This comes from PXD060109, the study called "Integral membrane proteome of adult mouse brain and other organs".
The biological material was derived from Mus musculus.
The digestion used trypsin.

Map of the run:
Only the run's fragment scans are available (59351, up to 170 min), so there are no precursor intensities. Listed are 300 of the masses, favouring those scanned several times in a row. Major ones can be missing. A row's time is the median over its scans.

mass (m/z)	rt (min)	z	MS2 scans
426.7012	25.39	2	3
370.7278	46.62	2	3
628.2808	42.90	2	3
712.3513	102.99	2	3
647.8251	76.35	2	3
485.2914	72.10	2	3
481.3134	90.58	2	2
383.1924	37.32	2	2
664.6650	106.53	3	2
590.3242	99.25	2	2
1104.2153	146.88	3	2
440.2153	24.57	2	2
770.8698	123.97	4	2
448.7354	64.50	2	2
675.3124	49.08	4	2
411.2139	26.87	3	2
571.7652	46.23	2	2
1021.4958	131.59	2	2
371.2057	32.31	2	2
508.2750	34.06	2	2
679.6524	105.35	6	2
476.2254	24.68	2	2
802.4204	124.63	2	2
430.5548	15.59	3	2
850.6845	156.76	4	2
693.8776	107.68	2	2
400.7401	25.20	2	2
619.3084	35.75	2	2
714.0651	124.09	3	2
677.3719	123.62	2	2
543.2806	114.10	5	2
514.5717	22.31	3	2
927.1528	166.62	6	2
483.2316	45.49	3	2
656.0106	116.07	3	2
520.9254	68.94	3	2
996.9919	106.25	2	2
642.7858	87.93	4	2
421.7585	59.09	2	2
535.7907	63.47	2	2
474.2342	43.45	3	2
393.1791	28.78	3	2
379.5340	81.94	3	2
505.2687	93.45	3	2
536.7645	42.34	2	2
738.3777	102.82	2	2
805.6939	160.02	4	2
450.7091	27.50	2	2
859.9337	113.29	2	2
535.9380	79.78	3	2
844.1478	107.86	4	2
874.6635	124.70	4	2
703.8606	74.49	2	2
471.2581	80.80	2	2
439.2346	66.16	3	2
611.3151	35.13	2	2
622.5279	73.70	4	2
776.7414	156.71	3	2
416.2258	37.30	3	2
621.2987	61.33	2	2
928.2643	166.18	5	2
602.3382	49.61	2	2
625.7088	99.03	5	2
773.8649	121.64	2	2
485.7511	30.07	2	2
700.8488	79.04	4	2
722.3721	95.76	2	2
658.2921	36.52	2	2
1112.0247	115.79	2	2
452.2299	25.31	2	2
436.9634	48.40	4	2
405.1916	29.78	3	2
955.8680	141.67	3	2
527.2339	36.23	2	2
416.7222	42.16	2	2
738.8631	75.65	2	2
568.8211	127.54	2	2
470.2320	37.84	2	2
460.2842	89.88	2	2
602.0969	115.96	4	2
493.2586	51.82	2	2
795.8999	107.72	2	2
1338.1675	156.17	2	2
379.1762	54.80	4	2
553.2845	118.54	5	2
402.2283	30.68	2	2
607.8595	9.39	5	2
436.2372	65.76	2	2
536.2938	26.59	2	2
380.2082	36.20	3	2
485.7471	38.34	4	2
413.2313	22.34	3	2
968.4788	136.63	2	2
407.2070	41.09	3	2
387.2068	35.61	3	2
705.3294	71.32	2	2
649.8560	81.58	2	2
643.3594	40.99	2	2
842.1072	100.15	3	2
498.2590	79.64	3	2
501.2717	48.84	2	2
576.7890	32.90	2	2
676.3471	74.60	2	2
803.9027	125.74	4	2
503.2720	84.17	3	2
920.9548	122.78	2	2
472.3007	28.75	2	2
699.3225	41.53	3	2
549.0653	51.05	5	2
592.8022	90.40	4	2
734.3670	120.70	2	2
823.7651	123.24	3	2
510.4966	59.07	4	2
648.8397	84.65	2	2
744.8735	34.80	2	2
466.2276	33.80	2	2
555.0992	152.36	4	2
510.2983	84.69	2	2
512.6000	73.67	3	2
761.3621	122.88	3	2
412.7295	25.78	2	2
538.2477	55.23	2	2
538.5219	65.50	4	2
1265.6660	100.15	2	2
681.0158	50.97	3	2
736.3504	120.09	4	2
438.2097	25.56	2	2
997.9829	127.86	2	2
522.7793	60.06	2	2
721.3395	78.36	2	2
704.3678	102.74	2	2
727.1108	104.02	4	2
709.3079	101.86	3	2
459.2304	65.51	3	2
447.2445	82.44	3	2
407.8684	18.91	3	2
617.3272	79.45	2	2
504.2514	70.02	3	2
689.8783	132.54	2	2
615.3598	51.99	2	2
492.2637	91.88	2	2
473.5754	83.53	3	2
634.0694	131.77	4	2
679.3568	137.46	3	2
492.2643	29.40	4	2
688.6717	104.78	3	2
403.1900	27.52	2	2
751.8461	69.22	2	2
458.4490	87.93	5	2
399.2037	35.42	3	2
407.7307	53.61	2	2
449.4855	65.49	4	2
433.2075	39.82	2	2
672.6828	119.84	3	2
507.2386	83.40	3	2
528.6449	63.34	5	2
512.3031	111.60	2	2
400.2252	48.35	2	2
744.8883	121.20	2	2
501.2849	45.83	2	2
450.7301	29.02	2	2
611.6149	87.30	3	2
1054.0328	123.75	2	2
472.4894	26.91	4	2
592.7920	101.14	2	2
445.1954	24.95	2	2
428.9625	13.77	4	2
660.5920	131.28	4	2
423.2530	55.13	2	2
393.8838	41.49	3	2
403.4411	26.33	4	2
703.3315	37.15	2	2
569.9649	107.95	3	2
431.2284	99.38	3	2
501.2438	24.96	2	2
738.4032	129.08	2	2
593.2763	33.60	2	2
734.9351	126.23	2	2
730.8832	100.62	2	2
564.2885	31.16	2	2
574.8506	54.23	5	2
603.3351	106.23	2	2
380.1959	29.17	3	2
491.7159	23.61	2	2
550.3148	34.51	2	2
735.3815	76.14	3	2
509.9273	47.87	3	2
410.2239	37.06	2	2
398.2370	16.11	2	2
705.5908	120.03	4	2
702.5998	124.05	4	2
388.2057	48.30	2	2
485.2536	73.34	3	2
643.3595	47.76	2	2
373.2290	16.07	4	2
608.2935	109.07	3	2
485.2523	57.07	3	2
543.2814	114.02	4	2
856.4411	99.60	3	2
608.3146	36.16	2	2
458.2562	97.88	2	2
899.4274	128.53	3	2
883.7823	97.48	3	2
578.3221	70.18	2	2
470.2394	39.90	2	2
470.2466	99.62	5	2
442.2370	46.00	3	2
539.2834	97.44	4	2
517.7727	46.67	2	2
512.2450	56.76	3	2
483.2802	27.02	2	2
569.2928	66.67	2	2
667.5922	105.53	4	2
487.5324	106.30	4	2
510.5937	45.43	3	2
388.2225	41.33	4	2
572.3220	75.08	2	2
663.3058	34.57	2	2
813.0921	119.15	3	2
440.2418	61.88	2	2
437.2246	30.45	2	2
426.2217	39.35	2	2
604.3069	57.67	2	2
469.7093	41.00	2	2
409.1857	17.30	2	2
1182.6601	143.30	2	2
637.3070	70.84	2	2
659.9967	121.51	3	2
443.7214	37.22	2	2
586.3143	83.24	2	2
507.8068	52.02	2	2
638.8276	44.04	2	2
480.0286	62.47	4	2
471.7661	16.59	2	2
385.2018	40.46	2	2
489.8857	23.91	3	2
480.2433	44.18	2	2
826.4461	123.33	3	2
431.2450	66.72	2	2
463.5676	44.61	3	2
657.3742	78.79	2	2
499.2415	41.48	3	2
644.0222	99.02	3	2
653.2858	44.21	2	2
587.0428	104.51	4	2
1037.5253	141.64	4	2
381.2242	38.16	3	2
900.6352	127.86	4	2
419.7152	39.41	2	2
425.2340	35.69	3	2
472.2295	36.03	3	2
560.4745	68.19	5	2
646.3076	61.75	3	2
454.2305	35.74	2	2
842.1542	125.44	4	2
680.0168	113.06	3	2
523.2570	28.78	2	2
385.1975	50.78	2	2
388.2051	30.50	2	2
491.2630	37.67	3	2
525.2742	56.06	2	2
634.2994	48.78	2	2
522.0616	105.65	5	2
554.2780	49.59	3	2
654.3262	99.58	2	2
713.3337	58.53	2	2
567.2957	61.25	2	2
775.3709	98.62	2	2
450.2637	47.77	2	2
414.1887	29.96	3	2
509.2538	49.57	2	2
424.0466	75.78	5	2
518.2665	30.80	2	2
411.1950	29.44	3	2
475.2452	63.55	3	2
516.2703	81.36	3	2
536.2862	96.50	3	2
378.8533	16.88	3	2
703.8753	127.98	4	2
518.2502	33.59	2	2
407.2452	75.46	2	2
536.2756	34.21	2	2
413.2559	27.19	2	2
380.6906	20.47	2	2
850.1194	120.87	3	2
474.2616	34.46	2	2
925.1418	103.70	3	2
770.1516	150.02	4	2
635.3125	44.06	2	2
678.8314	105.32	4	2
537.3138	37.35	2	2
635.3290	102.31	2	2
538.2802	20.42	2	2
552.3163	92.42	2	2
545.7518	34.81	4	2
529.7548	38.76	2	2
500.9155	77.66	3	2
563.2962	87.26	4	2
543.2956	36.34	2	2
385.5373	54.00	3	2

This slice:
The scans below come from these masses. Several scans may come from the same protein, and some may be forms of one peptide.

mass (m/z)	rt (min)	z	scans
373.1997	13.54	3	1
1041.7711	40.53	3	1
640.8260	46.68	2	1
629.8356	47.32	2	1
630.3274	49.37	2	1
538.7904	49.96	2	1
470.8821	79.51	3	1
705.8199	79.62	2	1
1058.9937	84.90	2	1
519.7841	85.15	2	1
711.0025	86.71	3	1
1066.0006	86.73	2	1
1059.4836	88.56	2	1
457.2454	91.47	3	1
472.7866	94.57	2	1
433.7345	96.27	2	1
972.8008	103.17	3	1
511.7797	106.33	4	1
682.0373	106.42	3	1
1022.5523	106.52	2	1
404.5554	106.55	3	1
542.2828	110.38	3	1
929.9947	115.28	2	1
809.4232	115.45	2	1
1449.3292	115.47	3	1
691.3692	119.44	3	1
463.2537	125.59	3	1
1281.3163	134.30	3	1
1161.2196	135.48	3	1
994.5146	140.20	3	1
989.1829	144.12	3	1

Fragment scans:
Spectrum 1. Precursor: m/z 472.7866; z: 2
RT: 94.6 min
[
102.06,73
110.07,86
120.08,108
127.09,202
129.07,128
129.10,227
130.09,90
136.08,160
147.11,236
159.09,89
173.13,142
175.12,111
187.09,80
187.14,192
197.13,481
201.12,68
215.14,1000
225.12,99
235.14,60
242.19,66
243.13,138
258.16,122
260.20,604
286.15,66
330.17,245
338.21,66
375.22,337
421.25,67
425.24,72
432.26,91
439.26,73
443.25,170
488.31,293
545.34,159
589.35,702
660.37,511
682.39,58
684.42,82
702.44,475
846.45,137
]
Proposed peptides:
1. EILTIDLK (prob. 0.99)
Protein: Sucrase-isomaltase, intestinal (Sis, F8VQM5)
Peak assignments:
- y1+, 147.11
- y2+, 260.20
- y3+, 375.22
- y4+, 488.31
- y5+, 589.35
- y6+, 702.44
- b2+, 243.13
- y1-H2O+, 129.10
- y1-NH3+, 130.09
- y2-H2O+, 242.19
- y6-H2O+, 684.42
- b2-H2O+, 225.12
- b3-H2O+, 338.21
- b4-H2O+, 439.26
- a1+, 102.06
- a2+, 215.14
- TID internal, 330.17
- LTID internal, 443.25

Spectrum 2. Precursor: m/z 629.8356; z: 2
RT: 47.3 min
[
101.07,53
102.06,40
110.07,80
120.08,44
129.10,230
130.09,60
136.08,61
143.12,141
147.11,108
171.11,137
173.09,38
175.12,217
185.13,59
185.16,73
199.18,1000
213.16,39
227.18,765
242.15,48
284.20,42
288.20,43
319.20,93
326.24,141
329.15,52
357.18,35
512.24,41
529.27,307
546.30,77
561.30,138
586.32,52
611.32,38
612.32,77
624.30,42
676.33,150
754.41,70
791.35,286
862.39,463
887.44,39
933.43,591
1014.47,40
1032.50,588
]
Proposed peptides:
1. LIVAADDNQTAK (prob. 0.99)
Protein: Sucrase-isomaltase, intestinal (Sis, F8VQM5)
Peak assignments:
- y1+, 147.11
- y3+, 319.20
- y5+, 561.30
- y6+, 676.33
- y7+, 791.35
- y8+, 862.39
- y9+, 933.43
- y10+, 1032.50
- b2+, 227.18
- b3+, 326.24
- y1-H2O+, 129.10
- y1-NH3+, 130.09
- y10-H2O+, 1014.47
- a2+, 199.18
- VA-CO internal, 143.12
- VA internal, 171.11
- TA internal, 173.09
- IV-CO internal, 185.16
- IV internal, 213.16
- VAA internal, 242.15
- IVA internal, 284.20
- VAAD internal, 357.18
- imm Q, 101.07

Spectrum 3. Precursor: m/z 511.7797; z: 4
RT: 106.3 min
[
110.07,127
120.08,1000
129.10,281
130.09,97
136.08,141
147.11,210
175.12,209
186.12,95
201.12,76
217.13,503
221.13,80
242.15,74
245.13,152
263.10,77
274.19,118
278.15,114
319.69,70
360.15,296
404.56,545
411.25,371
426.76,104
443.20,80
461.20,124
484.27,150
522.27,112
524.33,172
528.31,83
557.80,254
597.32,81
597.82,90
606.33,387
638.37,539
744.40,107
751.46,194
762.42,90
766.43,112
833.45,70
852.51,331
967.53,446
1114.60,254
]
Proposed peptides:
1. GKLQTFSAPFDTINLHVR (prob. 0.99)
Protein: Sucrase-isomaltase, intestinal (Sis, F8VQM5)
Peak assignments:
- y1+, 175.12
- y2+, 274.19
- y3+, 411.25
- y4+, 524.33
- y5+, 638.37
- y5++, 319.69
- y6+, 751.46
- y7+, 852.51
- y7++, 426.76
- y8+, 967.53
- y8++, 484.27
- y9+, 1114.60
- y9++, 557.80
- y10++, 606.33
- y10+++, 404.56
- b2+, 186.12
- b5+, 528.31
- b7+, 762.42
- b8+, 833.45
- y10-H2O++, 597.32
- y10-NH3++, 597.82
- b7-H2O+, 744.40
- PF-CO internal, 217.13
- LQ internal, 242.15
- PF internal, 245.13
- FD internal, 263.10
- PFD internal, 360.15
- PFDT internal, 461.20
- imm H, 110.07
- imm F, 120.08

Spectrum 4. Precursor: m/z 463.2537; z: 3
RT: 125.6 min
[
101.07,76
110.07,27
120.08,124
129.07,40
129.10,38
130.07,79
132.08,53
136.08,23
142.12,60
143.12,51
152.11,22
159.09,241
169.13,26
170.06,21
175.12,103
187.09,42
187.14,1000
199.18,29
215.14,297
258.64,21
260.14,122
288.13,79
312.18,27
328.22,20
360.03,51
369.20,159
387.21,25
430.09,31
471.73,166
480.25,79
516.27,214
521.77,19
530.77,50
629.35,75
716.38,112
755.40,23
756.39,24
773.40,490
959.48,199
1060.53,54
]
Proposed peptides:
1. TLLTWGSLFGHR (prob. 0.99)
Protein: Solute carrier family 35 member E2A (Slc35e2a, Q8C811)
Peak assignments:
- y1+, 175.12
- y2+, 312.18
- y3+, 369.20
- y4+, 516.27
- y4++, 258.64
- y5+, 629.35
- y6+, 716.38
- y7+, 773.40
- y7++, 387.21
- y8+, 959.48
- y8++, 480.25
- y9+, 1060.53
- y9++, 530.77
- b2+, 215.14
- b3+, 328.22
- y7-H2O+, 755.40
- y8-NH3++, 471.73
- y9-H2O++, 521.77
- a2+, 187.14
- TW-CO internal, 260.14
- TW internal, 288.13
- imm H, 110.07
- imm F, 120.08
- imm W, 159.09

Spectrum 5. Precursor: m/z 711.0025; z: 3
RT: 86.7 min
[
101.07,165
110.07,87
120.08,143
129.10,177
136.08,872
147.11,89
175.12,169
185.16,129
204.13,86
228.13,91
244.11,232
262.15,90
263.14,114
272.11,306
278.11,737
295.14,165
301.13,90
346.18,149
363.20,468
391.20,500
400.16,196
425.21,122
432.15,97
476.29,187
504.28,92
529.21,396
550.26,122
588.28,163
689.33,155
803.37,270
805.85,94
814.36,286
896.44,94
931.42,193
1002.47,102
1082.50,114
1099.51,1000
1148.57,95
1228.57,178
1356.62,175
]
Proposed peptides:
1. GGYILPC(pam)QEPAQNTYYSR (prob. 0.75)
Protein: Sucrase-isomaltase, intestinal (Sis, F8VQM5), if the peptide is right
Peak assignments:
- y1+, 175.12
- y2+, 262.15
- y3+, 425.21
- y4+, 588.28
- y5+, 689.33
- y6+, 803.37
- y7+, 931.42
- y8+, 1002.47
- y9+, 1099.51
- y9++, 550.26
- y10+, 1228.57
- y11+, 1356.62
- y13++, 814.36
- b3+, 278.11
- b4+, 391.20
- b5+, 504.28
- y9-NH3+, 1082.50
- y13-NH3++, 805.85
- a4+, 363.20
- a5+, 476.29
- PC(pam)-CO internal, 244.11
- PC(pam) internal, 272.11
- PC(pam)Q internal, 400.16
- C(pam)QE internal, 432.15
- PC(pam)QE internal, 529.21
- imm Q, 101.07
- imm Y, 136.08

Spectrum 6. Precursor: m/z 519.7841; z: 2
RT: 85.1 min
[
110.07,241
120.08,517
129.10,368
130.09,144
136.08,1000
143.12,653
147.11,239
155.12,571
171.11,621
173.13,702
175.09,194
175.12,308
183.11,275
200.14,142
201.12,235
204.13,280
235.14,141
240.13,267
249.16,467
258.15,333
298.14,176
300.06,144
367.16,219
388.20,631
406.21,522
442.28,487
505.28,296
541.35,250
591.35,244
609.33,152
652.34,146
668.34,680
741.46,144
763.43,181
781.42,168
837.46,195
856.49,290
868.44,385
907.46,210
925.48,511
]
Proposed peptides:
1. LGSIYVW(ox)GK (prob. 0.90)
Protein: Sucrase-isomaltase, intestinal (Sis, F8VQM5)
Peak assignments:
- y1+, 147.11
- y2+, 204.13
- y3+, 406.21
- y4+, 505.28
- y5+, 668.34
- y6+, 781.42
- y8+, 925.48
- b2+, 171.11
- b3+, 258.15
- y1-H2O+, 129.10
- y1-NH3+, 130.09
- y3-H2O+, 388.20
- y8-H2O+, 907.46
- b3-H2O+, 240.13
- a2+, 143.12
- SI-CO internal, 173.13
- SI-H2O internal, 183.11
- SI internal, 201.12
- imm Y, 136.08

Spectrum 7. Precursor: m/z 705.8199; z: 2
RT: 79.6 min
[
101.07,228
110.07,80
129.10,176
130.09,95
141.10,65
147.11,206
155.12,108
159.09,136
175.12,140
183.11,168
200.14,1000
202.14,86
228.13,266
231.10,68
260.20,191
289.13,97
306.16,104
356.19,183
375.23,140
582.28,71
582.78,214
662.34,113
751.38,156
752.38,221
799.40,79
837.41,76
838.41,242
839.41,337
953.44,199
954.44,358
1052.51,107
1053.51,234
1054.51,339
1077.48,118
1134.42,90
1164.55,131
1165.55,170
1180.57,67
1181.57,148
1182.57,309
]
Proposed peptides:
1. WFDYHTGEDIK (prob. 0.99)
Protein: Sucrase-isomaltase, intestinal (Sis, F8VQM5)
Peak assignments:
- y1+, 147.11
- y2+, 260.20
- y6+, 662.34
- y7+, 799.40
- y9+, 1077.48
- y1-H2O+, 129.10
- y1-NH3+, 130.09
- a2+, 306.16
- imm H, 110.07
- imm W, 159.09

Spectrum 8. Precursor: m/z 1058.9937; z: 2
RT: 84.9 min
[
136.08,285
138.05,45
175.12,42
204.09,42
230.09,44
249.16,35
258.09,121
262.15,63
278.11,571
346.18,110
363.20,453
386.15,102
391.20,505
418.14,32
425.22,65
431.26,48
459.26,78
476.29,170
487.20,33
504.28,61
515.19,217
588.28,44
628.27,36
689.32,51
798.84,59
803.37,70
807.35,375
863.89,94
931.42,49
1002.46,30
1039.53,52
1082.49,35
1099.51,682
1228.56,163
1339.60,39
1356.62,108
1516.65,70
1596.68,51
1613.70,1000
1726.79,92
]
Proposed peptides:
1. GGYILPC(cam)QEPAQNTYYSR (prob. 0.99)
Protein: Sucrase-isomaltase, intestinal (Sis, F8VQM5)
Peak assignments:
- y1+, 175.12
- y2+, 262.15
- y3+, 425.22
- y4+, 588.28
- y5+, 689.32
- y6+, 803.37
- y7+, 931.42
- y8+, 1002.46
- y9+, 1099.51
- y10+, 1228.56
- y11+, 1356.62
- y12+, 1516.65
- y13+, 1613.70
- y13++, 807.35
- y14+, 1726.79
- y14++, 863.89
- b3+, 278.11
- b4+, 391.20
- b5+, 504.28
- y9-NH3+, 1082.49
- y11-NH3+, 1339.60
- y13-NH3+, 1596.68
- y13-NH3++, 798.84
- a4+, 363.20
- a5+, 476.29
- PC(cam)-CO internal, 230.09
- PC(cam) internal, 258.09
- PC(cam)Q internal, 386.15
- C(cam)QE internal, 418.14
- PC(cam)QE internal, 515.19
- imm Y, 136.08

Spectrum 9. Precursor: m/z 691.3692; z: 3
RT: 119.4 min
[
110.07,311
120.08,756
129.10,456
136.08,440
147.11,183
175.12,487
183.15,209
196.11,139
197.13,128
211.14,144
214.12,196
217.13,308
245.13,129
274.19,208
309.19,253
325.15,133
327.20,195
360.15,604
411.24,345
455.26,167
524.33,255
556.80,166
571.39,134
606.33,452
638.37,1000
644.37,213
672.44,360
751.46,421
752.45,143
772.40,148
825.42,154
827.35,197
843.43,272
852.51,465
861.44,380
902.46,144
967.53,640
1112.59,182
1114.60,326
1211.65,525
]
Relative to scan 3, this peptide measures about 28.00 Da heavier. Recurring here: that scan's y3+, y4+, y5+, y6+, y7+, y8+, y9+ and y10++. Moved by the same mass: scan 3's b2+ to 214.12, b8+ to 861.44.
Proposed peptides:
1. (fo)-GKLQTFSAPFDTINLHVR (prob. 0.90)
Protein: Sucrase-isomaltase, intestinal (Sis, F8VQM5)
Peak assignments:
- y1+, 175.12
- y2+, 274.19
- y3+, 411.24
- y4+, 524.33
- y5+, 638.37
- y6+, 751.46
- y7+, 852.51
- y8+, 967.53
- y9+, 1114.60
- y10+, 1211.65
- y10++, 606.33
- b2+, 214.12
- b3+, 327.20
- b4+, 455.26
- b8+, 861.44
- b2-H2O+, 196.11
- b3-H2O+, 309.19
- b7-H2O+, 772.40
- b8-H2O+, 843.43
- PF-CO internal, 217.13
- PF internal, 245.13
- PFD internal, 360.15
- imm H, 110.07
- imm F, 120.08

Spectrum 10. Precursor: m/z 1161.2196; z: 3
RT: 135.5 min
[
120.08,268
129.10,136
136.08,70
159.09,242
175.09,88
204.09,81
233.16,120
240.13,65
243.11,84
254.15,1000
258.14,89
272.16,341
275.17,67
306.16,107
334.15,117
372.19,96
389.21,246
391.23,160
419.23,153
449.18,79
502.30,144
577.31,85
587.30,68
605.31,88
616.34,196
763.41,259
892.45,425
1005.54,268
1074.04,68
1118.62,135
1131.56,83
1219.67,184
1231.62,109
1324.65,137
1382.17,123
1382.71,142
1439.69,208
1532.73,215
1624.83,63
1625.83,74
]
Proposed peptides:
1. GTLFWDDGESIDTYEKNQYTLIEFNLNQK (prob. 0.99)
Protein: Sucrase-isomaltase, intestinal (Sis, F8VQM5)
Peak assignments:
- y2+, 275.17
- y3+, 389.21
- y4+, 502.30
- y5+, 616.34
- y6+, 763.41
- y7+, 892.45
- y8+, 1005.54
- y9+, 1118.62
- y10+, 1219.67
- y13+, 1624.83
- b3+, 272.16
- b4+, 419.23
- b5+, 605.31
- y1-H2O+, 129.10
- y2-NH3+, 258.14
- y3-NH3+, 372.19
- b3-H2O+, 254.15
- b5-H2O+, 587.30
- a4+, 391.23
- a5+, 577.31
- NQ internal, 243.11
- FW-CO internal, 306.16
- FW internal, 334.15
- FWD internal, 449.18
- imm F, 120.08
- imm Y, 136.08
- imm W, 159.09
- y13+ 13C, 1625.83

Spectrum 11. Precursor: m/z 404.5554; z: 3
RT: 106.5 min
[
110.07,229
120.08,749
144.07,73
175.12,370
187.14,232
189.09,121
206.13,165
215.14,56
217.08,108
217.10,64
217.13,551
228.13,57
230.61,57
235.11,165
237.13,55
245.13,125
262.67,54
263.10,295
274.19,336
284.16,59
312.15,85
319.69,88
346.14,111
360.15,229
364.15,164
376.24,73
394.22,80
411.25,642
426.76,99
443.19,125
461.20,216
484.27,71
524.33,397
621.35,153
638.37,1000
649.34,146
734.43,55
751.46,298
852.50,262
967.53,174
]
Compared with scan 3, this peptide measures about 832.45 Da lighter. Shared peaks include that scan's y4+, y5+, y5++, y6+, y7+, y7++, y8+ and y8++.
Proposed peptides:
1. PFDTINLHVR (prob. 0.99)
Protein: Sucrase-isomaltase, intestinal (Sis, F8VQM5)
Peak assignments:
- y1+, 175.12
- y2+, 274.19
- y3+, 411.25
- y3++, 206.13
- y4+, 524.33
- y4++, 262.67
- y5+, 638.37
- y5++, 319.69
- y6+, 751.46
- y6++, 376.24
- y7+, 852.50
- y7++, 426.76
- y8+, 967.53
- y8++, 484.27
- b2+, 245.13
- b3+, 360.15
- b4+, 461.20
- y3-NH3+, 394.22
- y5-NH3+, 621.35
- y6-NH3+, 734.43
- b4-H2O+, 443.19
- a2+, 217.13
- TI-CO internal, 187.14
- DT-CO internal, 189.09
- TI internal, 215.14
- DT internal, 217.08
- IN internal, 228.13
- FD-CO internal, 235.11
- HV internal, 237.13
- FD internal, 263.10
- FDT-H2O internal, 346.14
- FDT internal, 364.15
- imm H, 110.07
- imm F, 120.08

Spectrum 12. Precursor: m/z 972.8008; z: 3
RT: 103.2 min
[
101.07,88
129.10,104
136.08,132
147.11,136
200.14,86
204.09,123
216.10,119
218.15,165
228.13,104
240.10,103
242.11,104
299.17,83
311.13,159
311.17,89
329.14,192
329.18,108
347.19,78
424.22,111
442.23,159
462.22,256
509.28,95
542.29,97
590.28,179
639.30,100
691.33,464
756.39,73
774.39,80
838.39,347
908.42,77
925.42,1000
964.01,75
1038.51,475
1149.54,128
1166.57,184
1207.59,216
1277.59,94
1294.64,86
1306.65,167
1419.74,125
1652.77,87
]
Proposed peptides:
1. GTTSISQVNLTYGGNEQQLSFTQDEAK (prob. 0.90)
Protein: Sucrase-isomaltase, intestinal (Sis, F8VQM5)
Peak assignments:
- y1+, 147.11
- y2+, 218.15
- y3+, 347.19
- y4+, 462.22
- y5+, 590.28
- y6+, 691.33
- y7+, 838.39
- y8+, 925.42
- y9+, 1038.51
- y10+, 1166.57
- y11+, 1294.64
- b8+, 774.39
- y1-H2O+, 129.10
- y2-H2O+, 200.14
- y3-H2O+, 329.18
- y10-NH3+, 1149.54
- y11-NH3+, 1277.59
- y11-NH3++, 639.30
- b3-H2O+, 242.11
- b4-H2O+, 329.14
- b5-H2O+, 442.23
- b8-H2O+, 756.39
- SQ internal, 216.10
- QV internal, 228.13
- imm Q, 101.07
- imm Y, 136.08

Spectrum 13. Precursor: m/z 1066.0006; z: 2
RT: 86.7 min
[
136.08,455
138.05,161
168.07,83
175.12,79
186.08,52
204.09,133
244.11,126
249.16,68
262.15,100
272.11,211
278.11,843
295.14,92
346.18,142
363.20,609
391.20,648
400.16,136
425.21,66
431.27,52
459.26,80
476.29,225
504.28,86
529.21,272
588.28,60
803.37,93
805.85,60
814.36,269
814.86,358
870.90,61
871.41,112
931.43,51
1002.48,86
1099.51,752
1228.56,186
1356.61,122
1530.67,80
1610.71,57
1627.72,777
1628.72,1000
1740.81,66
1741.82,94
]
Relative to scan 8, this peptide measures about 14.01 Da heavier. Shared peaks include scan 8's y2+, y3+, y4+, y6+, y7+, y9+, y10+ and y11+. Shifted by that mass, divided by the ion's charge: scan 8's y12+ to 1530.67, y13+ to 1627.72, y13++ to 814.36, y14+ to 1740.81, y14++ to 870.90.
Proposed peptides:
1. GGYILPC(pam)QEPAQNTYYSR (prob. 0.90)
Protein: Sucrase-isomaltase, intestinal (Sis, F8VQM5)
Peak assignments:
- y1+, 175.12
- y2+, 262.15
- y3+, 425.21
- y4+, 588.28
- y6+, 803.37
- y7+, 931.43
- y9+, 1099.51
- y10+, 1228.56
- y11+, 1356.61
- y12+, 1530.67
- y13+, 1627.72
- y13++, 814.36
- y14+, 1740.81
- y14++, 870.90
- b3+, 278.11
- b4+, 391.20
- b5+, 504.28
- y13-NH3++, 805.85
- a4+, 363.20
- a5+, 476.29
- PC(pam)-CO internal, 244.11
- PC(pam) internal, 272.11
- PC(pam)Q internal, 400.16
- PC(pam)QE internal, 529.21
- imm Y, 136.08
- y13++ 13C, 814.86
- y14++ 13C, 871.41
- y13+ 13C, 1628.72
- y14+ 13C, 1741.82

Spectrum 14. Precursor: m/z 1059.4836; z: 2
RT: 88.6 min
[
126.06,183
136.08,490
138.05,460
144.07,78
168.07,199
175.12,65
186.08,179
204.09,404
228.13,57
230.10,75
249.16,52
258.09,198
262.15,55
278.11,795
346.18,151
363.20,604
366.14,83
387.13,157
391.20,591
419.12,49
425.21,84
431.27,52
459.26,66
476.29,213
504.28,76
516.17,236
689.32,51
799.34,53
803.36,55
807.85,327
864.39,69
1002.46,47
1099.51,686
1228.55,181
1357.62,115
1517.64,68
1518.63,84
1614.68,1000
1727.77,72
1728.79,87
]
Relative to scan 8, this peptide measures about 0.98 Da heavier. Recurring here: scan 8's y1+, y2+, y3+, y5+, y6+, y8+, y9+ and y10+. Shifted by that mass, divided by the ion's charge: that scan's y12+ to 1517.64, y13+ to 1614.68, y13++ to 807.85, y14+ to 1727.77, y14++ to 864.39.
Proposed peptides:
1. GGYILPC(cam)Q(deam)EPAQNTYYSR (prob. 0.99)
Protein: Sucrase-isomaltase, intestinal (Sis, F8VQM5)
Peak assignments:
- y1+, 175.12
- y2+, 262.15
- y3+, 425.21
- y5+, 689.32
- y6+, 803.36
- y8+, 1002.46
- y9+, 1099.51
- y10+, 1228.55
- y12+, 1517.64
- y13+, 1614.68
- y13++, 807.85
- y14+, 1727.77
- y14++, 864.39
- b3+, 278.11
- b4+, 391.20
- b5+, 504.28
- a4+, 363.20
- a5+, 476.29
- PC(cam)-CO internal, 230.10
- PC(cam) internal, 258.09
- PC(cam)Q(deam) internal, 387.13
- C(cam)Q(deam)E internal, 419.12
- PC(cam)Q(deam)E internal, 516.17
- imm Y, 136.08
- y14+ 13C, 1728.79

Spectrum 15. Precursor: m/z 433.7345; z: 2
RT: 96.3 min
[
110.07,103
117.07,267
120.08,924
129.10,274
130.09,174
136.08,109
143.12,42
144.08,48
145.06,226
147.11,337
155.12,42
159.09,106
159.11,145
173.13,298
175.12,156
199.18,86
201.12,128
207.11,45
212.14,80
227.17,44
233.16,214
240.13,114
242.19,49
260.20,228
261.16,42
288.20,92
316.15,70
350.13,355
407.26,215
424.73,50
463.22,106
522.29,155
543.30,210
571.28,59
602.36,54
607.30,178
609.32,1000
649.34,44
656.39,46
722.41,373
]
Proposed peptides:
1. GSLSDFLK (prob. 0.99)
Protein: Activin receptor type-2A (Acvr2a, P27038)
Peak assignments:
- y1+, 147.11
- y2+, 260.20
- y3+, 407.26
- y4+, 522.29
- y5+, 609.32
- y6+, 722.41
- b2+, 145.06
- y1-H2O+, 129.10
- y1-NH3+, 130.09
- y2-H2O+, 242.19
- b3-H2O+, 240.13
- a2+, 117.07
- parent-H2O++, 424.73
- SL-CO internal, 173.13
- SL internal, 201.12
- FL-CO internal, 233.16
- FL internal, 261.16
- LSD internal, 316.15
- SDF internal, 350.13
- LSDF internal, 463.22
- imm F, 120.08

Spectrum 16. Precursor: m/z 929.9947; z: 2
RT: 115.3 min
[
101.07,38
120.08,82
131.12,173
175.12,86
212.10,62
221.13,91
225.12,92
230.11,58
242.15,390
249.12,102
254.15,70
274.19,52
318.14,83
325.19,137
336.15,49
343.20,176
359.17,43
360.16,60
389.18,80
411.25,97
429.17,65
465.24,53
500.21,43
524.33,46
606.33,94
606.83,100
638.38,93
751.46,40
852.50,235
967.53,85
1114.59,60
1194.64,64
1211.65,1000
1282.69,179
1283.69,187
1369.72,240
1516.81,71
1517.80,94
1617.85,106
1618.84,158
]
Relative to scan 3, this peptide measures about 185.11 Da lighter. Shared peaks include scan 3's y3+, y4+, y5+, y6+, y7+, y8+, y9+ and y10++. Moved by the same mass: that scan's b5+ to 343.20 (b3+ here).
Proposed peptides:
1. LQTFSAPFDTINLHVR (prob. 0.99)
Protein: Sucrase-isomaltase, intestinal (Sis, F8VQM5)
Peak assignments:
- y1+, 175.12
- y2+, 274.19
- y3+, 411.25
- y4+, 524.33
- y5+, 638.38
- y6+, 751.46
- y7+, 852.50
- y8+, 967.53
- y9+, 1114.59
- y10+, 1211.65
- y10++, 606.33
- y11+, 1282.69
- y12+, 1369.72
- y14+, 1617.85
- b2+, 242.15
- b3+, 343.20
- b2-NH3+, 225.12
- b3-H2O+, 325.19
- QT-H2O internal, 212.10
- TF-CO internal, 221.13
- QT internal, 230.11
- TF internal, 249.12
- TFS-H2O internal, 318.14
- TFS internal, 336.15
- PFD internal, 360.16
- imm Q, 101.07
- imm F, 120.08
- y10++ 13C, 606.83
- y11+ 13C, 1283.69
- y14+ 13C, 1618.84

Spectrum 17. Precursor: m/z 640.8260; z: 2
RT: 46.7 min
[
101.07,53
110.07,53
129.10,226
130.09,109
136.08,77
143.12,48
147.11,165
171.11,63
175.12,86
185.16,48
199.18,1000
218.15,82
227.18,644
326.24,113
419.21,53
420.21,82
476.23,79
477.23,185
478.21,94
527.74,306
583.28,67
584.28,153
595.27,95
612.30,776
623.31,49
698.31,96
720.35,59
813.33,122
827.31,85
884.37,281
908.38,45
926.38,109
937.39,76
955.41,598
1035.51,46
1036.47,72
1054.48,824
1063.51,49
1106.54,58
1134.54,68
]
Compared with scan 2, the neutral mass is about 21.98 Da heavier. Recurring here: that scan's b2+, b3+ and y1+. Moved by the same mass: scan 2's y7+ to 813.33, y8+ to 884.37, y9+ to 955.41, y10+ to 1054.48.
Proposed peptides:
1. LIVAADDNQTAK and a sodium ion in place of a proton (+21.982 Da), position not fixed by the fragments (prob. 0.90)
Protein: Sucrase-isomaltase, intestinal (Sis, F8VQM5)
Peak assignments:
- y1+, 147.11
- y2+, 218.15
- y7+, 813.33
- y8+, 884.37
- y9+, 955.41
- y9++, 478.21
- y10+, 1054.48
- y10++, 527.74
- y11++, 584.28
- b2+, 227.18
- b3+, 326.24
- b7+, 720.35
- b10+, 1063.51
- b11+, 1134.54
- y1-H2O+, 129.10
- y1-NH3+, 130.09
- y9-H2O+, 937.39
- y10-H2O+, 1036.47
- a2+, 199.18
- a10+, 1035.51
- a11+, 1106.54
- VA-CO internal, 143.12
- VA internal, 171.11
- imm Q, 101.07

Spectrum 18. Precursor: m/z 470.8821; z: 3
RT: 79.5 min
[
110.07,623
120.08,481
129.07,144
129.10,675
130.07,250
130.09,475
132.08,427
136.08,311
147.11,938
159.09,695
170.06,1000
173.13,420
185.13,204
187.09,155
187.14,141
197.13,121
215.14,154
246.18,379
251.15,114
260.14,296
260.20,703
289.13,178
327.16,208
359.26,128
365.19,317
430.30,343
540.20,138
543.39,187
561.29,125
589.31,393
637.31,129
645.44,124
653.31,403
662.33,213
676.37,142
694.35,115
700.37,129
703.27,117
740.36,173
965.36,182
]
Same neutral mass as scan 7, in a different charge state and at about the same time. The peaks in common include that scan's y1+, y2+ and y6+.
Proposed peptides:
1. WFDYHTGEDIK (prob. 0.90)
Protein: Sucrase-isomaltase, intestinal (Sis, F8VQM5)
Peak assignments:
- y1+, 147.11
- y2+, 260.20
- y5+, 561.29
- y6+, 662.33
- y1-H2O+, 129.10
- y1-NH3+, 130.09
- imm H, 110.07
- imm F, 120.08
- imm Y, 136.08
- imm W, 159.09
Likely interfering peptide: VQHITDATLAIVK (3+), giving y2+ 246.18, y3+ 359.26, b3+ 365.19, y4+ 430.30, y5+ 543.39, b6+ 694.35

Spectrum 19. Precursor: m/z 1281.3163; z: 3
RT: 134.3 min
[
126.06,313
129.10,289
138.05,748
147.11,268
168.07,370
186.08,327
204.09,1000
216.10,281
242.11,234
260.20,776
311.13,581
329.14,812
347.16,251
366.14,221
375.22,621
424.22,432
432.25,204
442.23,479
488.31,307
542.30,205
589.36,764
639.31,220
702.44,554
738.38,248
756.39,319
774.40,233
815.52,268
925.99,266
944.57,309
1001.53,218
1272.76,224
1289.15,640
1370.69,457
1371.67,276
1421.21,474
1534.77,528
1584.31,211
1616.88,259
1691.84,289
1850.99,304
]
Relative to scan 12, the neutral mass is about 925.55 Da heavier. Shared peaks include scan 12's b8+ and y1+. Shifted by that mass: scan 12's y3+ to 1272.76 (y11+ here), y6+ to 1616.88 (y14+ here), y8+ to 1850.99 (y16+ here).
Proposed peptides:
1. GTTSISQVNLTYGGNEQQLSFTQDEAKEILTIDLK (prob. 0.99)
Protein: Sucrase-isomaltase, intestinal (Sis, F8VQM5)
Peak assignments:
- y1+, 147.11
- y2+, 260.20
- y3+, 375.22
- y4+, 488.31
- y5+, 589.36
- y6+, 702.44
- y7+, 815.52
- y8+, 944.57
- y11+, 1272.76
- y14+, 1616.88
- y16+, 1850.99
- y16++, 925.99
- y23++, 1289.15
- y24++, 1370.69
- y25++, 1421.21
- y27++, 1534.77
- y28++, 1584.31
- y30++, 1691.84
- b4+, 347.16
- b8+, 774.40
- b10+, 1001.53
- y1-H2O+, 129.10
- b3-H2O+, 242.11
- b4-H2O+, 329.14
- b5-H2O+, 442.23
- b8-H2O+, 756.39
- SQ internal, 216.10

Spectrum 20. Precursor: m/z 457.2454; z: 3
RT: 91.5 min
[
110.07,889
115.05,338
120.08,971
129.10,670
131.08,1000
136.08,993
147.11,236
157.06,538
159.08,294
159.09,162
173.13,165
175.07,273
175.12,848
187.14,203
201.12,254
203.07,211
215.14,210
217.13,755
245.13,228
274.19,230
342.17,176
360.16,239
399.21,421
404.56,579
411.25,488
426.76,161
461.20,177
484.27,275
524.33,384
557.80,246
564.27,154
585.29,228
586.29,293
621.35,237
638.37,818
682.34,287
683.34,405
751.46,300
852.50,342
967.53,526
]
Compared with scan 11, the neutral mass is about 158.07 Da heavier. Shared peaks include that scan's y3+, y4+, y5+, y6+, y7+, y7++, y8+ and y8++.
Proposed peptides:
1. SAPFDTINLHVR (prob. 0.99)
Protein: Sucrase-isomaltase, intestinal (Sis, F8VQM5)
Peak assignments:
- y1+, 175.12
- y2+, 274.19
- y3+, 411.25
- y4+, 524.33
- y5+, 638.37
- y6+, 751.46
- y7+, 852.50
- y7++, 426.76
- y8+, 967.53
- y8++, 484.27
- y9++, 557.80
- y10+++, 404.56
- b2+, 159.08
- y5-NH3+, 621.35
- a2+, 131.08
- TI-CO internal, 187.14
- TI internal, 215.14
- PF-CO internal, 217.13
- PF internal, 245.13
- PFD internal, 360.16
- imm H, 110.07
- imm F, 120.08

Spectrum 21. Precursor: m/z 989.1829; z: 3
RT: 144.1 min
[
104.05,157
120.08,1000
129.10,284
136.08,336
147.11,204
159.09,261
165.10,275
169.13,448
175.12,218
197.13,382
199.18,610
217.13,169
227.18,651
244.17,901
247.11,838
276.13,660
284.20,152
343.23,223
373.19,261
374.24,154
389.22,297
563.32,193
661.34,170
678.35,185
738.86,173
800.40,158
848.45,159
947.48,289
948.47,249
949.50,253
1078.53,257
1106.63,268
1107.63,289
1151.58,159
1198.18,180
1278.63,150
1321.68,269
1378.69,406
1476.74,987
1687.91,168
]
Proposed peptides:
1. QFLWGPAFMVTPVIGPFQTAVN(deam)GYVPK (prob. 0.98)
Protein: Sucrase-isomaltase, intestinal (Sis, F8VQM5)
Peak assignments:
- y1+, 147.11
- y2+, 244.17
- y3+, 343.23
- y5+, 563.32
- y6+, 678.35
- y8+, 848.45
- y9+, 949.50
- y12+, 1321.68
- y12++, 661.34
- y13+, 1378.69
- y16+, 1687.91
- b2+, 276.13
- b3+, 389.22
- b7+, 800.40
- b8+, 947.48
- b11+, 1278.63
- y1-H2O+, 129.10
- PV-CO internal, 169.13
- PV internal, 197.13
- PFQ internal, 373.19
- imm M, 104.05
- imm F, 120.08
- imm Y, 136.08
- imm W, 159.09

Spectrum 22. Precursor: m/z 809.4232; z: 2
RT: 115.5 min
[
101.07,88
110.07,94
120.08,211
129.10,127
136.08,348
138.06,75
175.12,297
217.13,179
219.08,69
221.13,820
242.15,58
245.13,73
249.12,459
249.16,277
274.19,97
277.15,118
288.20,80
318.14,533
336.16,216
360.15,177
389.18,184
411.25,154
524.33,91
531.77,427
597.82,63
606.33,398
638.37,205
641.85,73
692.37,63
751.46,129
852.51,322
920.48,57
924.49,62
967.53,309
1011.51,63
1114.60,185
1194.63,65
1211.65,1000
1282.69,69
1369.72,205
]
Relative to scan 16, this peptide measures about 241.14 Da lighter. Shared peaks include that scan's y6+, y7+, y8+, y9+, y10+, y10++, y11+ and y12+.
Proposed peptides:
1. TFSAPFDTINLHVR (prob. 0.99)
Protein: Sucrase-isomaltase, intestinal (Sis, F8VQM5)
Peak assignments:
- y1+, 175.12
- y2+, 274.19
- y3+, 411.25
- y4+, 524.33
- y5+, 638.37
- y6+, 751.46
- y7+, 852.51
- y8+, 967.53
- y9+, 1114.60
- y10+, 1211.65
- y10++, 606.33
- y11+, 1282.69
- y11++, 641.85
- y12+, 1369.72
- b2+, 249.12
- b3+, 336.16
- y10-NH3+, 1194.63
- y10-NH3++, 597.82
- b3-H2O+, 318.14
- b4-H2O+, 389.18
- a2+, 221.13
- PF-CO internal, 217.13
- PF internal, 245.13
- PFD internal, 360.15
- imm H, 110.07
- imm F, 120.08

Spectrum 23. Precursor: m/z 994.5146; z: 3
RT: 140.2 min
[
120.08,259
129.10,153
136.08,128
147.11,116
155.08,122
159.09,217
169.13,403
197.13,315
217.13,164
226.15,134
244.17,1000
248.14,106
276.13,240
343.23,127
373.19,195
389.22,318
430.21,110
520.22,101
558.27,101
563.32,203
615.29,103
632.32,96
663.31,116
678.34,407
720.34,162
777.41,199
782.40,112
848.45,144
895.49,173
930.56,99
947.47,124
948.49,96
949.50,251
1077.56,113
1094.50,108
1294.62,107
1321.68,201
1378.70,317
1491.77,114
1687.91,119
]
Relative to scan 21, the neutral mass is about 16.00 Da heavier. The peaks in common include that scan's y3+, y5+, y6+, y8+, y9+, y12+, y13+ and y16+. Shifted by that mass: scan 21's b11+ to 1294.62.
Proposed peptides:
1. QFLWGPAFM(ox)VTPVIGPFQTAVN(deam)GYVPK (prob. 0.98)
Protein: Sucrase-isomaltase, intestinal (Sis, F8VQM5)
Peak assignments:
- y1+, 147.11
- y2+, 244.17
- y3+, 343.23
- y5+, 563.32
- y6+, 678.34
- y7+, 777.41
- y8+, 848.45
- y9+, 949.50
- y10+, 1077.56
- y12+, 1321.68
- y13+, 1378.70
- y14+, 1491.77
- y16+, 1687.91
- b2+, 276.13
- b3+, 389.22
- b5+, 632.32
- b8+, 947.47
- b9+, 1094.50
- b11+, 1294.62
- y1-H2O+, 129.10
- y2-H2O+, 226.15
- b4-NH3+, 558.27
- b5-NH3+, 615.29
- b7-H2O+, 782.40
- a2+, 248.14
- GP internal, 155.08
- PV-CO internal, 169.13
- PV internal, 197.13
- PFQ internal, 373.19
- GPFQ internal, 430.21
- PAFM(ox)VT internal, 663.31
- imm F, 120.08
- imm Y, 136.08
- imm W, 159.09

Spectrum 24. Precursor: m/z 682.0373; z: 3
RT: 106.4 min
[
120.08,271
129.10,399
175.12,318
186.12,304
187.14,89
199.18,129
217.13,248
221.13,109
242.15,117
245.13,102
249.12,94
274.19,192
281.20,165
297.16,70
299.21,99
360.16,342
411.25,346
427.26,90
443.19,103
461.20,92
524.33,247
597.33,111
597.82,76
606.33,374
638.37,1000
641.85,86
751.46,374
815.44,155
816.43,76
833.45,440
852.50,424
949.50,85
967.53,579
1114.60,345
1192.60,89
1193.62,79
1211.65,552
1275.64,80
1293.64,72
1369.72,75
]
Same neutral mass as scan 3, at another charge and at about the same time. Shared peaks include that scan's y3+, y4+, y5+, y6+, y7+, y8+, y9+ and y10++.
Proposed peptides:
1. GKLQTFSAPFDTINLHVR (prob. 0.99)
Protein: Sucrase-isomaltase, intestinal (Sis, F8VQM5)
Peak assignments:
- y1+, 175.12
- y2+, 274.19
- y3+, 411.25
- y4+, 524.33
- y5+, 638.37
- y6+, 751.46
- y7+, 852.50
- y8+, 967.53
- y9+, 1114.60
- y10+, 1211.65
- y10++, 606.33
- y11++, 641.85
- y12+, 1369.72
- b2+, 186.12
- b3+, 299.21
- b4+, 427.26
- b8+, 833.45
- b11+, 1192.60
- b12+, 1293.64
- y10-H2O++, 597.33
- y10-NH3++, 597.82
- b3-H2O+, 281.20
- b8-H2O+, 815.44
- b8-NH3+, 816.43
- b12-H2O+, 1275.64
- PF-CO internal, 217.13
- TF-CO internal, 221.13
- LQ internal, 242.15
- PF internal, 245.13
- TF internal, 249.12
- PFD internal, 360.16
- PFDT internal, 461.20
- imm F, 120.08

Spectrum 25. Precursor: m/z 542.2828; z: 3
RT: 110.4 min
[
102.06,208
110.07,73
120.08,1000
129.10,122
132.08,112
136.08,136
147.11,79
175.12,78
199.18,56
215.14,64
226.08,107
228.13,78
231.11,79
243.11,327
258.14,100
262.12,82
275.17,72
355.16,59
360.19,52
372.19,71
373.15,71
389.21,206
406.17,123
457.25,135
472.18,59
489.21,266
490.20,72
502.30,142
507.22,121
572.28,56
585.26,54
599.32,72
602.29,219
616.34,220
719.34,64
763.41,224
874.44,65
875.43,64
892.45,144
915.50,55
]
Compared with scan 10, this peptide measures about 1856.81 Da lighter. Recurring here: that scan's y2+, y3+, y4+, y5+, y6+ and y7+.
Proposed peptides:
1. NQYTLIEFNLNQK (prob. 0.99)
Protein: Sucrase-isomaltase, intestinal (Sis, F8VQM5)
Peak assignments:
- y1+, 147.11
- y2+, 275.17
- y3+, 389.21
- y4+, 502.30
- y5+, 616.34
- y6+, 763.41
- y7+, 892.45
- b2+, 243.11
- b3+, 406.17
- b4+, 507.22
- y1-H2O+, 129.10
- y2-NH3+, 258.14
- y3-NH3+, 372.19
- y5-NH3+, 599.32
- y7-H2O+, 874.44
- y7-NH3+, 875.43
- b2-NH3+, 226.08
- b4-H2O+, 489.21
- b5-H2O+, 602.29
- TL internal, 215.14
- NL internal, 228.13
- FN internal, 262.12
- imm E, 102.06
- imm F, 120.08
- imm Y, 136.08
Likely interfering peptide: ILHSHLVDYFPEFDGPQR (4+), giving y1+ 175.12, y4+ 457.25, y5+ 572.28, y6+ 719.34, b8+ 915.50

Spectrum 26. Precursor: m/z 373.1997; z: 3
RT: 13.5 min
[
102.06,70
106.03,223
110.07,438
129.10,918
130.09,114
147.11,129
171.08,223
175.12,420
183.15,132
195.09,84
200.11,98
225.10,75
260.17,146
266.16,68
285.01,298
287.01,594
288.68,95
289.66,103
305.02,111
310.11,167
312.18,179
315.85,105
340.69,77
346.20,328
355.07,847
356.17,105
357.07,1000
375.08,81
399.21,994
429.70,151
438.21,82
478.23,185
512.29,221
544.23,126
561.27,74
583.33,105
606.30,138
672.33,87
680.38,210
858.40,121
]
Proposed peptides:
1. DGHKPAISHR (prob. 0.99)
Protein: Activin receptor type-2A (Acvr2a, P27038)
Peak assignments:
- y1+, 175.12
- y2+, 312.18
- y3+, 399.21
- y3++, 200.11
- y4+, 512.29
- y5+, 583.33
- y6+, 680.38
- y6++, 340.69
- y8+++, 315.85
- b3+, 310.11
- b4+, 438.21
- b6+, 606.30
- imm H, 110.07

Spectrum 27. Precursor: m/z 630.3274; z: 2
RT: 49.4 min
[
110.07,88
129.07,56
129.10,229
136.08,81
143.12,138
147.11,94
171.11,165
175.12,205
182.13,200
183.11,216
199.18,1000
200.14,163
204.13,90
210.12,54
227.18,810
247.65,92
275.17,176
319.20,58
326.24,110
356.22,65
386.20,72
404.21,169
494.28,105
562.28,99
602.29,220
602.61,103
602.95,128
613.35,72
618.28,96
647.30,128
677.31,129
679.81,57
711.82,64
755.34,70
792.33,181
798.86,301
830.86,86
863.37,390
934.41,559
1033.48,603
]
Compared with scan 2, this peptide measures about 0.98 Da heavier. The peaks in common include that scan's b2+, b3+, y1+ and y3+. Shifted by that mass: scan 2's y5+ to 562.28, y6+ to 677.31, y7+ to 792.33, y8+ to 863.37, y9+ to 934.41.
Proposed peptides:
1. LIVAADDN(deam)QTAK (prob. 0.65)
2. LIVAADDNQ(deam)TAK (prob. 0.30)
These differ only in where the modification sits.
Protein: Sucrase-isomaltase, intestinal (Sis, F8VQM5)
Peak assignments for the leading candidate:
- y1+, 147.11
- y3+, 319.20
- y5+, 562.28
- y6+, 677.31
- y7+, 792.33
- y8+, 863.37
- y9+, 934.41
- y10+, 1033.48
- b2+, 227.18
- b3+, 326.24
- y1-H2O+, 129.10
- y2-H2O+, 200.14
- a2+, 199.18
- VA-CO internal, 143.12
- VA internal, 171.11

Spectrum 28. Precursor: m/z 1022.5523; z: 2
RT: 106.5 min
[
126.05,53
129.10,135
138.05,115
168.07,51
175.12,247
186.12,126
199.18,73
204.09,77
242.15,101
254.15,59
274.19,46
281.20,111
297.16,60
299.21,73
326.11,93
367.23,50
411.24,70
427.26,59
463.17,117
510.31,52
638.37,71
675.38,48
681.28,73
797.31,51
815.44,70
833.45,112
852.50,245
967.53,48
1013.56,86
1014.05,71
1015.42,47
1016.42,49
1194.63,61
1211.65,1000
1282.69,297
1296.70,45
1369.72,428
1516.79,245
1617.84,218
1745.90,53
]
Same neutral mass as scan 24, at another charge and at about the same time. Shared peaks include scan 24's y1+, y2+, y3+, y5+, y7+, y8+, y10+ and y12+.
Proposed peptides:
1. GKLQTFSAPFDTINLHVR (prob. 0.99)
Protein: Sucrase-isomaltase, intestinal (Sis, F8VQM5)
Peak assignments:
- y1+, 175.12
- y2+, 274.19
- y3+, 411.24
- y5+, 638.37
- y7+, 852.50
- y8+, 967.53
- y10+, 1211.65
- y11+, 1282.69
- y12+, 1369.72
- y13+, 1516.79
- y14+, 1617.84
- y15+, 1745.90
- b2+, 186.12
- b3+, 299.21
- b4+, 427.26
- b6+, 675.38
- b8+, 833.45
- y10-NH3+, 1194.63
- b3-H2O+, 281.20
- b5-H2O+, 510.31
- b8-H2O+, 815.44
- parent-H2O++, 1013.56
- parent-NH3++, 1014.05
- LQ internal, 242.15

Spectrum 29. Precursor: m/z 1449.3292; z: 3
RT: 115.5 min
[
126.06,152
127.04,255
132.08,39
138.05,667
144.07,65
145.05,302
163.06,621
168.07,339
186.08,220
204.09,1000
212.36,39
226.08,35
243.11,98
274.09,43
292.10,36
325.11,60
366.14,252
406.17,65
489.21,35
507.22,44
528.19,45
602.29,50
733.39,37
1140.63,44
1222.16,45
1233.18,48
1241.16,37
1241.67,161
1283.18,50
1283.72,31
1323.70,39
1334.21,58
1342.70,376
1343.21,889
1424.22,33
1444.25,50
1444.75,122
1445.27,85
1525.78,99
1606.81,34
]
Proposed peptides:
1. NQYTLIEFNLNQKNLTSTVLK carrying about 1865 Da of N-glycan of unsettled composition (prob. 0.90)
Protein: Sucrase-isomaltase, intestinal (Sis, F8VQM5)
Peak assignments:
- b2+, 243.11
- b3+, 406.17
- b4+, 507.22
- b6+, 733.39
- b13+, 1606.81
- b2-NH3+, 226.08
- b4-H2O+, 489.21
- b5-H2O+, 602.29
- HexNAc fragment, 138.05
- HexNAc fragment, 144.07
- HexNAc-2H2O, 168.07
- HexNAc-H2O, 186.08
- HexNAc, 204.09
- HexHexNAc, 366.14
- Hex2HexNAc, 528.19
- Y0++, 1241.16
- Y1++, 1342.70
- Y2++, 1444.25
- Y1++ 13C, 1343.21
- Y2++ 13C, 1444.75

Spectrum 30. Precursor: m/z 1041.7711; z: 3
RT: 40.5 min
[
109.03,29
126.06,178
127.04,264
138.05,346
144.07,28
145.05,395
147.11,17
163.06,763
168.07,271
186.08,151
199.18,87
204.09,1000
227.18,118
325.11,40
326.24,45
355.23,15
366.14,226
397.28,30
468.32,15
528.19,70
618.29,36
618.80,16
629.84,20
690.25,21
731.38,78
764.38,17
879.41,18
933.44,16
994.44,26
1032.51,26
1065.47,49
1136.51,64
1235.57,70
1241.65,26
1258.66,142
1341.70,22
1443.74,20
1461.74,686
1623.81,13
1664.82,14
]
Proposed peptides:
1. LIVAADDN(HexNAc2Hex9)QTAK (prob. 0.90)
Protein: Sucrase-isomaltase, intestinal (Sis, F8VQM5)
Peak assignments:
- y1+, 147.11
- y9+, 933.44
- y10+, 1032.51
- b2+, 227.18
- b3+, 326.24
- b4+, 397.28
- b5+, 468.32
- a2+, 199.18
- HexNAc fragment, 138.05
- HexNAc fragment, 144.07
- HexNAc-2H2O, 168.07
- HexNAc-H2O, 186.08
- HexNAc, 204.09
- HexHexNAc, 366.14
- Hex2HexNAc, 528.19
- Y0++, 629.84
- Y1++, 731.38
- Y0+, 1258.66
- Y1+, 1461.74
- Y2+, 1664.82
- IVAA internal, 355.23

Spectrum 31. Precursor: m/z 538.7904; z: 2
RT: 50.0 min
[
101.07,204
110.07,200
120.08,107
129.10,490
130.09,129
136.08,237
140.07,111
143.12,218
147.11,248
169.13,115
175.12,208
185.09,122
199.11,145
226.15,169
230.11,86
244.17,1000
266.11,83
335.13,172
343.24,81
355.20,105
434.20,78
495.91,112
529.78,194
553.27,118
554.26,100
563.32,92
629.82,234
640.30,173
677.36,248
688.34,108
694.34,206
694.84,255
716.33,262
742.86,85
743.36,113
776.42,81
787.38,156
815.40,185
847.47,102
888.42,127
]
Against scan 21, this peptide measures about 1888.96 Da lighter. Shared peaks include scan 21's y1+, y2+, y3+ and y5+.
Proposed peptides:
1. QTAVNGYVPK (prob. 0.99)
Protein: Sucrase-isomaltase, intestinal (Sis, F8VQM5)
Peak assignments:
- y1+, 147.11
- y2+, 244.17
- y3+, 343.24
- y5+, 563.32
- y6+, 677.36
- y7+, 776.42
- y8+, 847.47
- b2+, 230.11
- y1-H2O+, 129.10
- y1-NH3+, 130.09
- y2-H2O+, 226.15
- b6-H2O+, 553.27
- b6-NH3+, 554.26
- b7-H2O+, 716.33
- b8-H2O+, 815.40
- a1+, 101.07
- parent-H2O++, 529.78
- NGY internal, 335.13
- VNGY internal, 434.20
- imm Y, 136.08

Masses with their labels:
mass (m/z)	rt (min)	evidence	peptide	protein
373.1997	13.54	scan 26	DGHKPAISHR	Acvr2a
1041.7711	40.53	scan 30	LIVAADDN(HexNAc2Hex9)QTAK	Sis
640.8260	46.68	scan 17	LIVAADDNQTAK, carrying a sodium ion in place of a proton (+21.982 Da) at an undetermined site	Sis
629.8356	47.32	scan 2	LIVAADDNQTAK	Sis
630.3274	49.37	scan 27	LIVAADDN(deam)QTAK (site uncertain)	Sis
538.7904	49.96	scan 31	QTAVNGYVPK	Sis
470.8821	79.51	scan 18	WFDYHTGEDIK	Sis
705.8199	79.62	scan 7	WFDYHTGEDIK	Sis
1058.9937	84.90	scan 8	GGYILPC(cam)QEPAQNTYYSR	Sis
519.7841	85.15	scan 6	LGSIYVW(ox)GK	Sis
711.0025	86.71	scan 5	GGYILPC(pam)QEPAQNTYYSR (uncertain)	Sis, if the peptide is right
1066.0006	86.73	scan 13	GGYILPC(pam)QEPAQNTYYSR	Sis
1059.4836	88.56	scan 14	GGYILPC(cam)Q(deam)EPAQNTYYSR	Sis
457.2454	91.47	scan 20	SAPFDTINLHVR	Sis
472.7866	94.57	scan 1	EILTIDLK	Sis
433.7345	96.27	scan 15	GSLSDFLK	Acvr2a
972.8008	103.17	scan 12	GTTSISQVNLTYGGNEQQLSFTQDEAK	Sis
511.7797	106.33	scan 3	GKLQTFSAPFDTINLHVR	Sis
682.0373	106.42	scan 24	GKLQTFSAPFDTINLHVR	Sis
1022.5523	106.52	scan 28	GKLQTFSAPFDTINLHVR	Sis
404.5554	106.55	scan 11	PFDTINLHVR	Sis
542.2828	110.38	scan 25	NQYTLIEFNLNQK	Sis
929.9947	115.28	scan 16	LQTFSAPFDTINLHVR	Sis
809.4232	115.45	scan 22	TFSAPFDTINLHVR	Sis
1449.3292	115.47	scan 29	NQYTLIEFNLNQKNLTSTVLK carrying about 1865 Da of N-glycan of unsettled composition	Sis
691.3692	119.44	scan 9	(fo)-GKLQTFSAPFDTINLHVR	Sis
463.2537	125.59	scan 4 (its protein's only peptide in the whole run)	TLLTWGSLFGHR	Slc35e2a (rests on one peptide)
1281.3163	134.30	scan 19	GTTSISQVNLTYGGNEQQLSFTQDEAKEILTIDLK	Sis
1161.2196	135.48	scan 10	GTLFWDDGESIDTYEKNQYTLIEFNLNQK	Sis
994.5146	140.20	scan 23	QFLWGPAFM(ox)VTPVIGPFQTAVN(deam)GYVPK	Sis
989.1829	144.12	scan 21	QFLWGPAFMVTPVIGPFQTAVN(deam)GYVPK	Sis

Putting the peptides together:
- Scans 1, 2, 3, 6, 7, 8, 9, 10, 11, 12, 13, 14, 16, 17, 18, 19, 20, 21, 22, 23, 24, 25, 27, 28, 29, 30 and 31: 17 peptides of Sucrase-isomaltase, intestinal (Sis, F8VQM5). These scans cover residues 1618-1644, 1647-1657, 1660-1695, 1701-1749 and 1760-1803 of its 1818 residues. Scan 5 may belong here too.
- Scans 15 and 26: 2 peptides of Activin receptor type-2A (Acvr2a, P27038). These scans cover residues 273-280 and 312-321 of its 513 residues.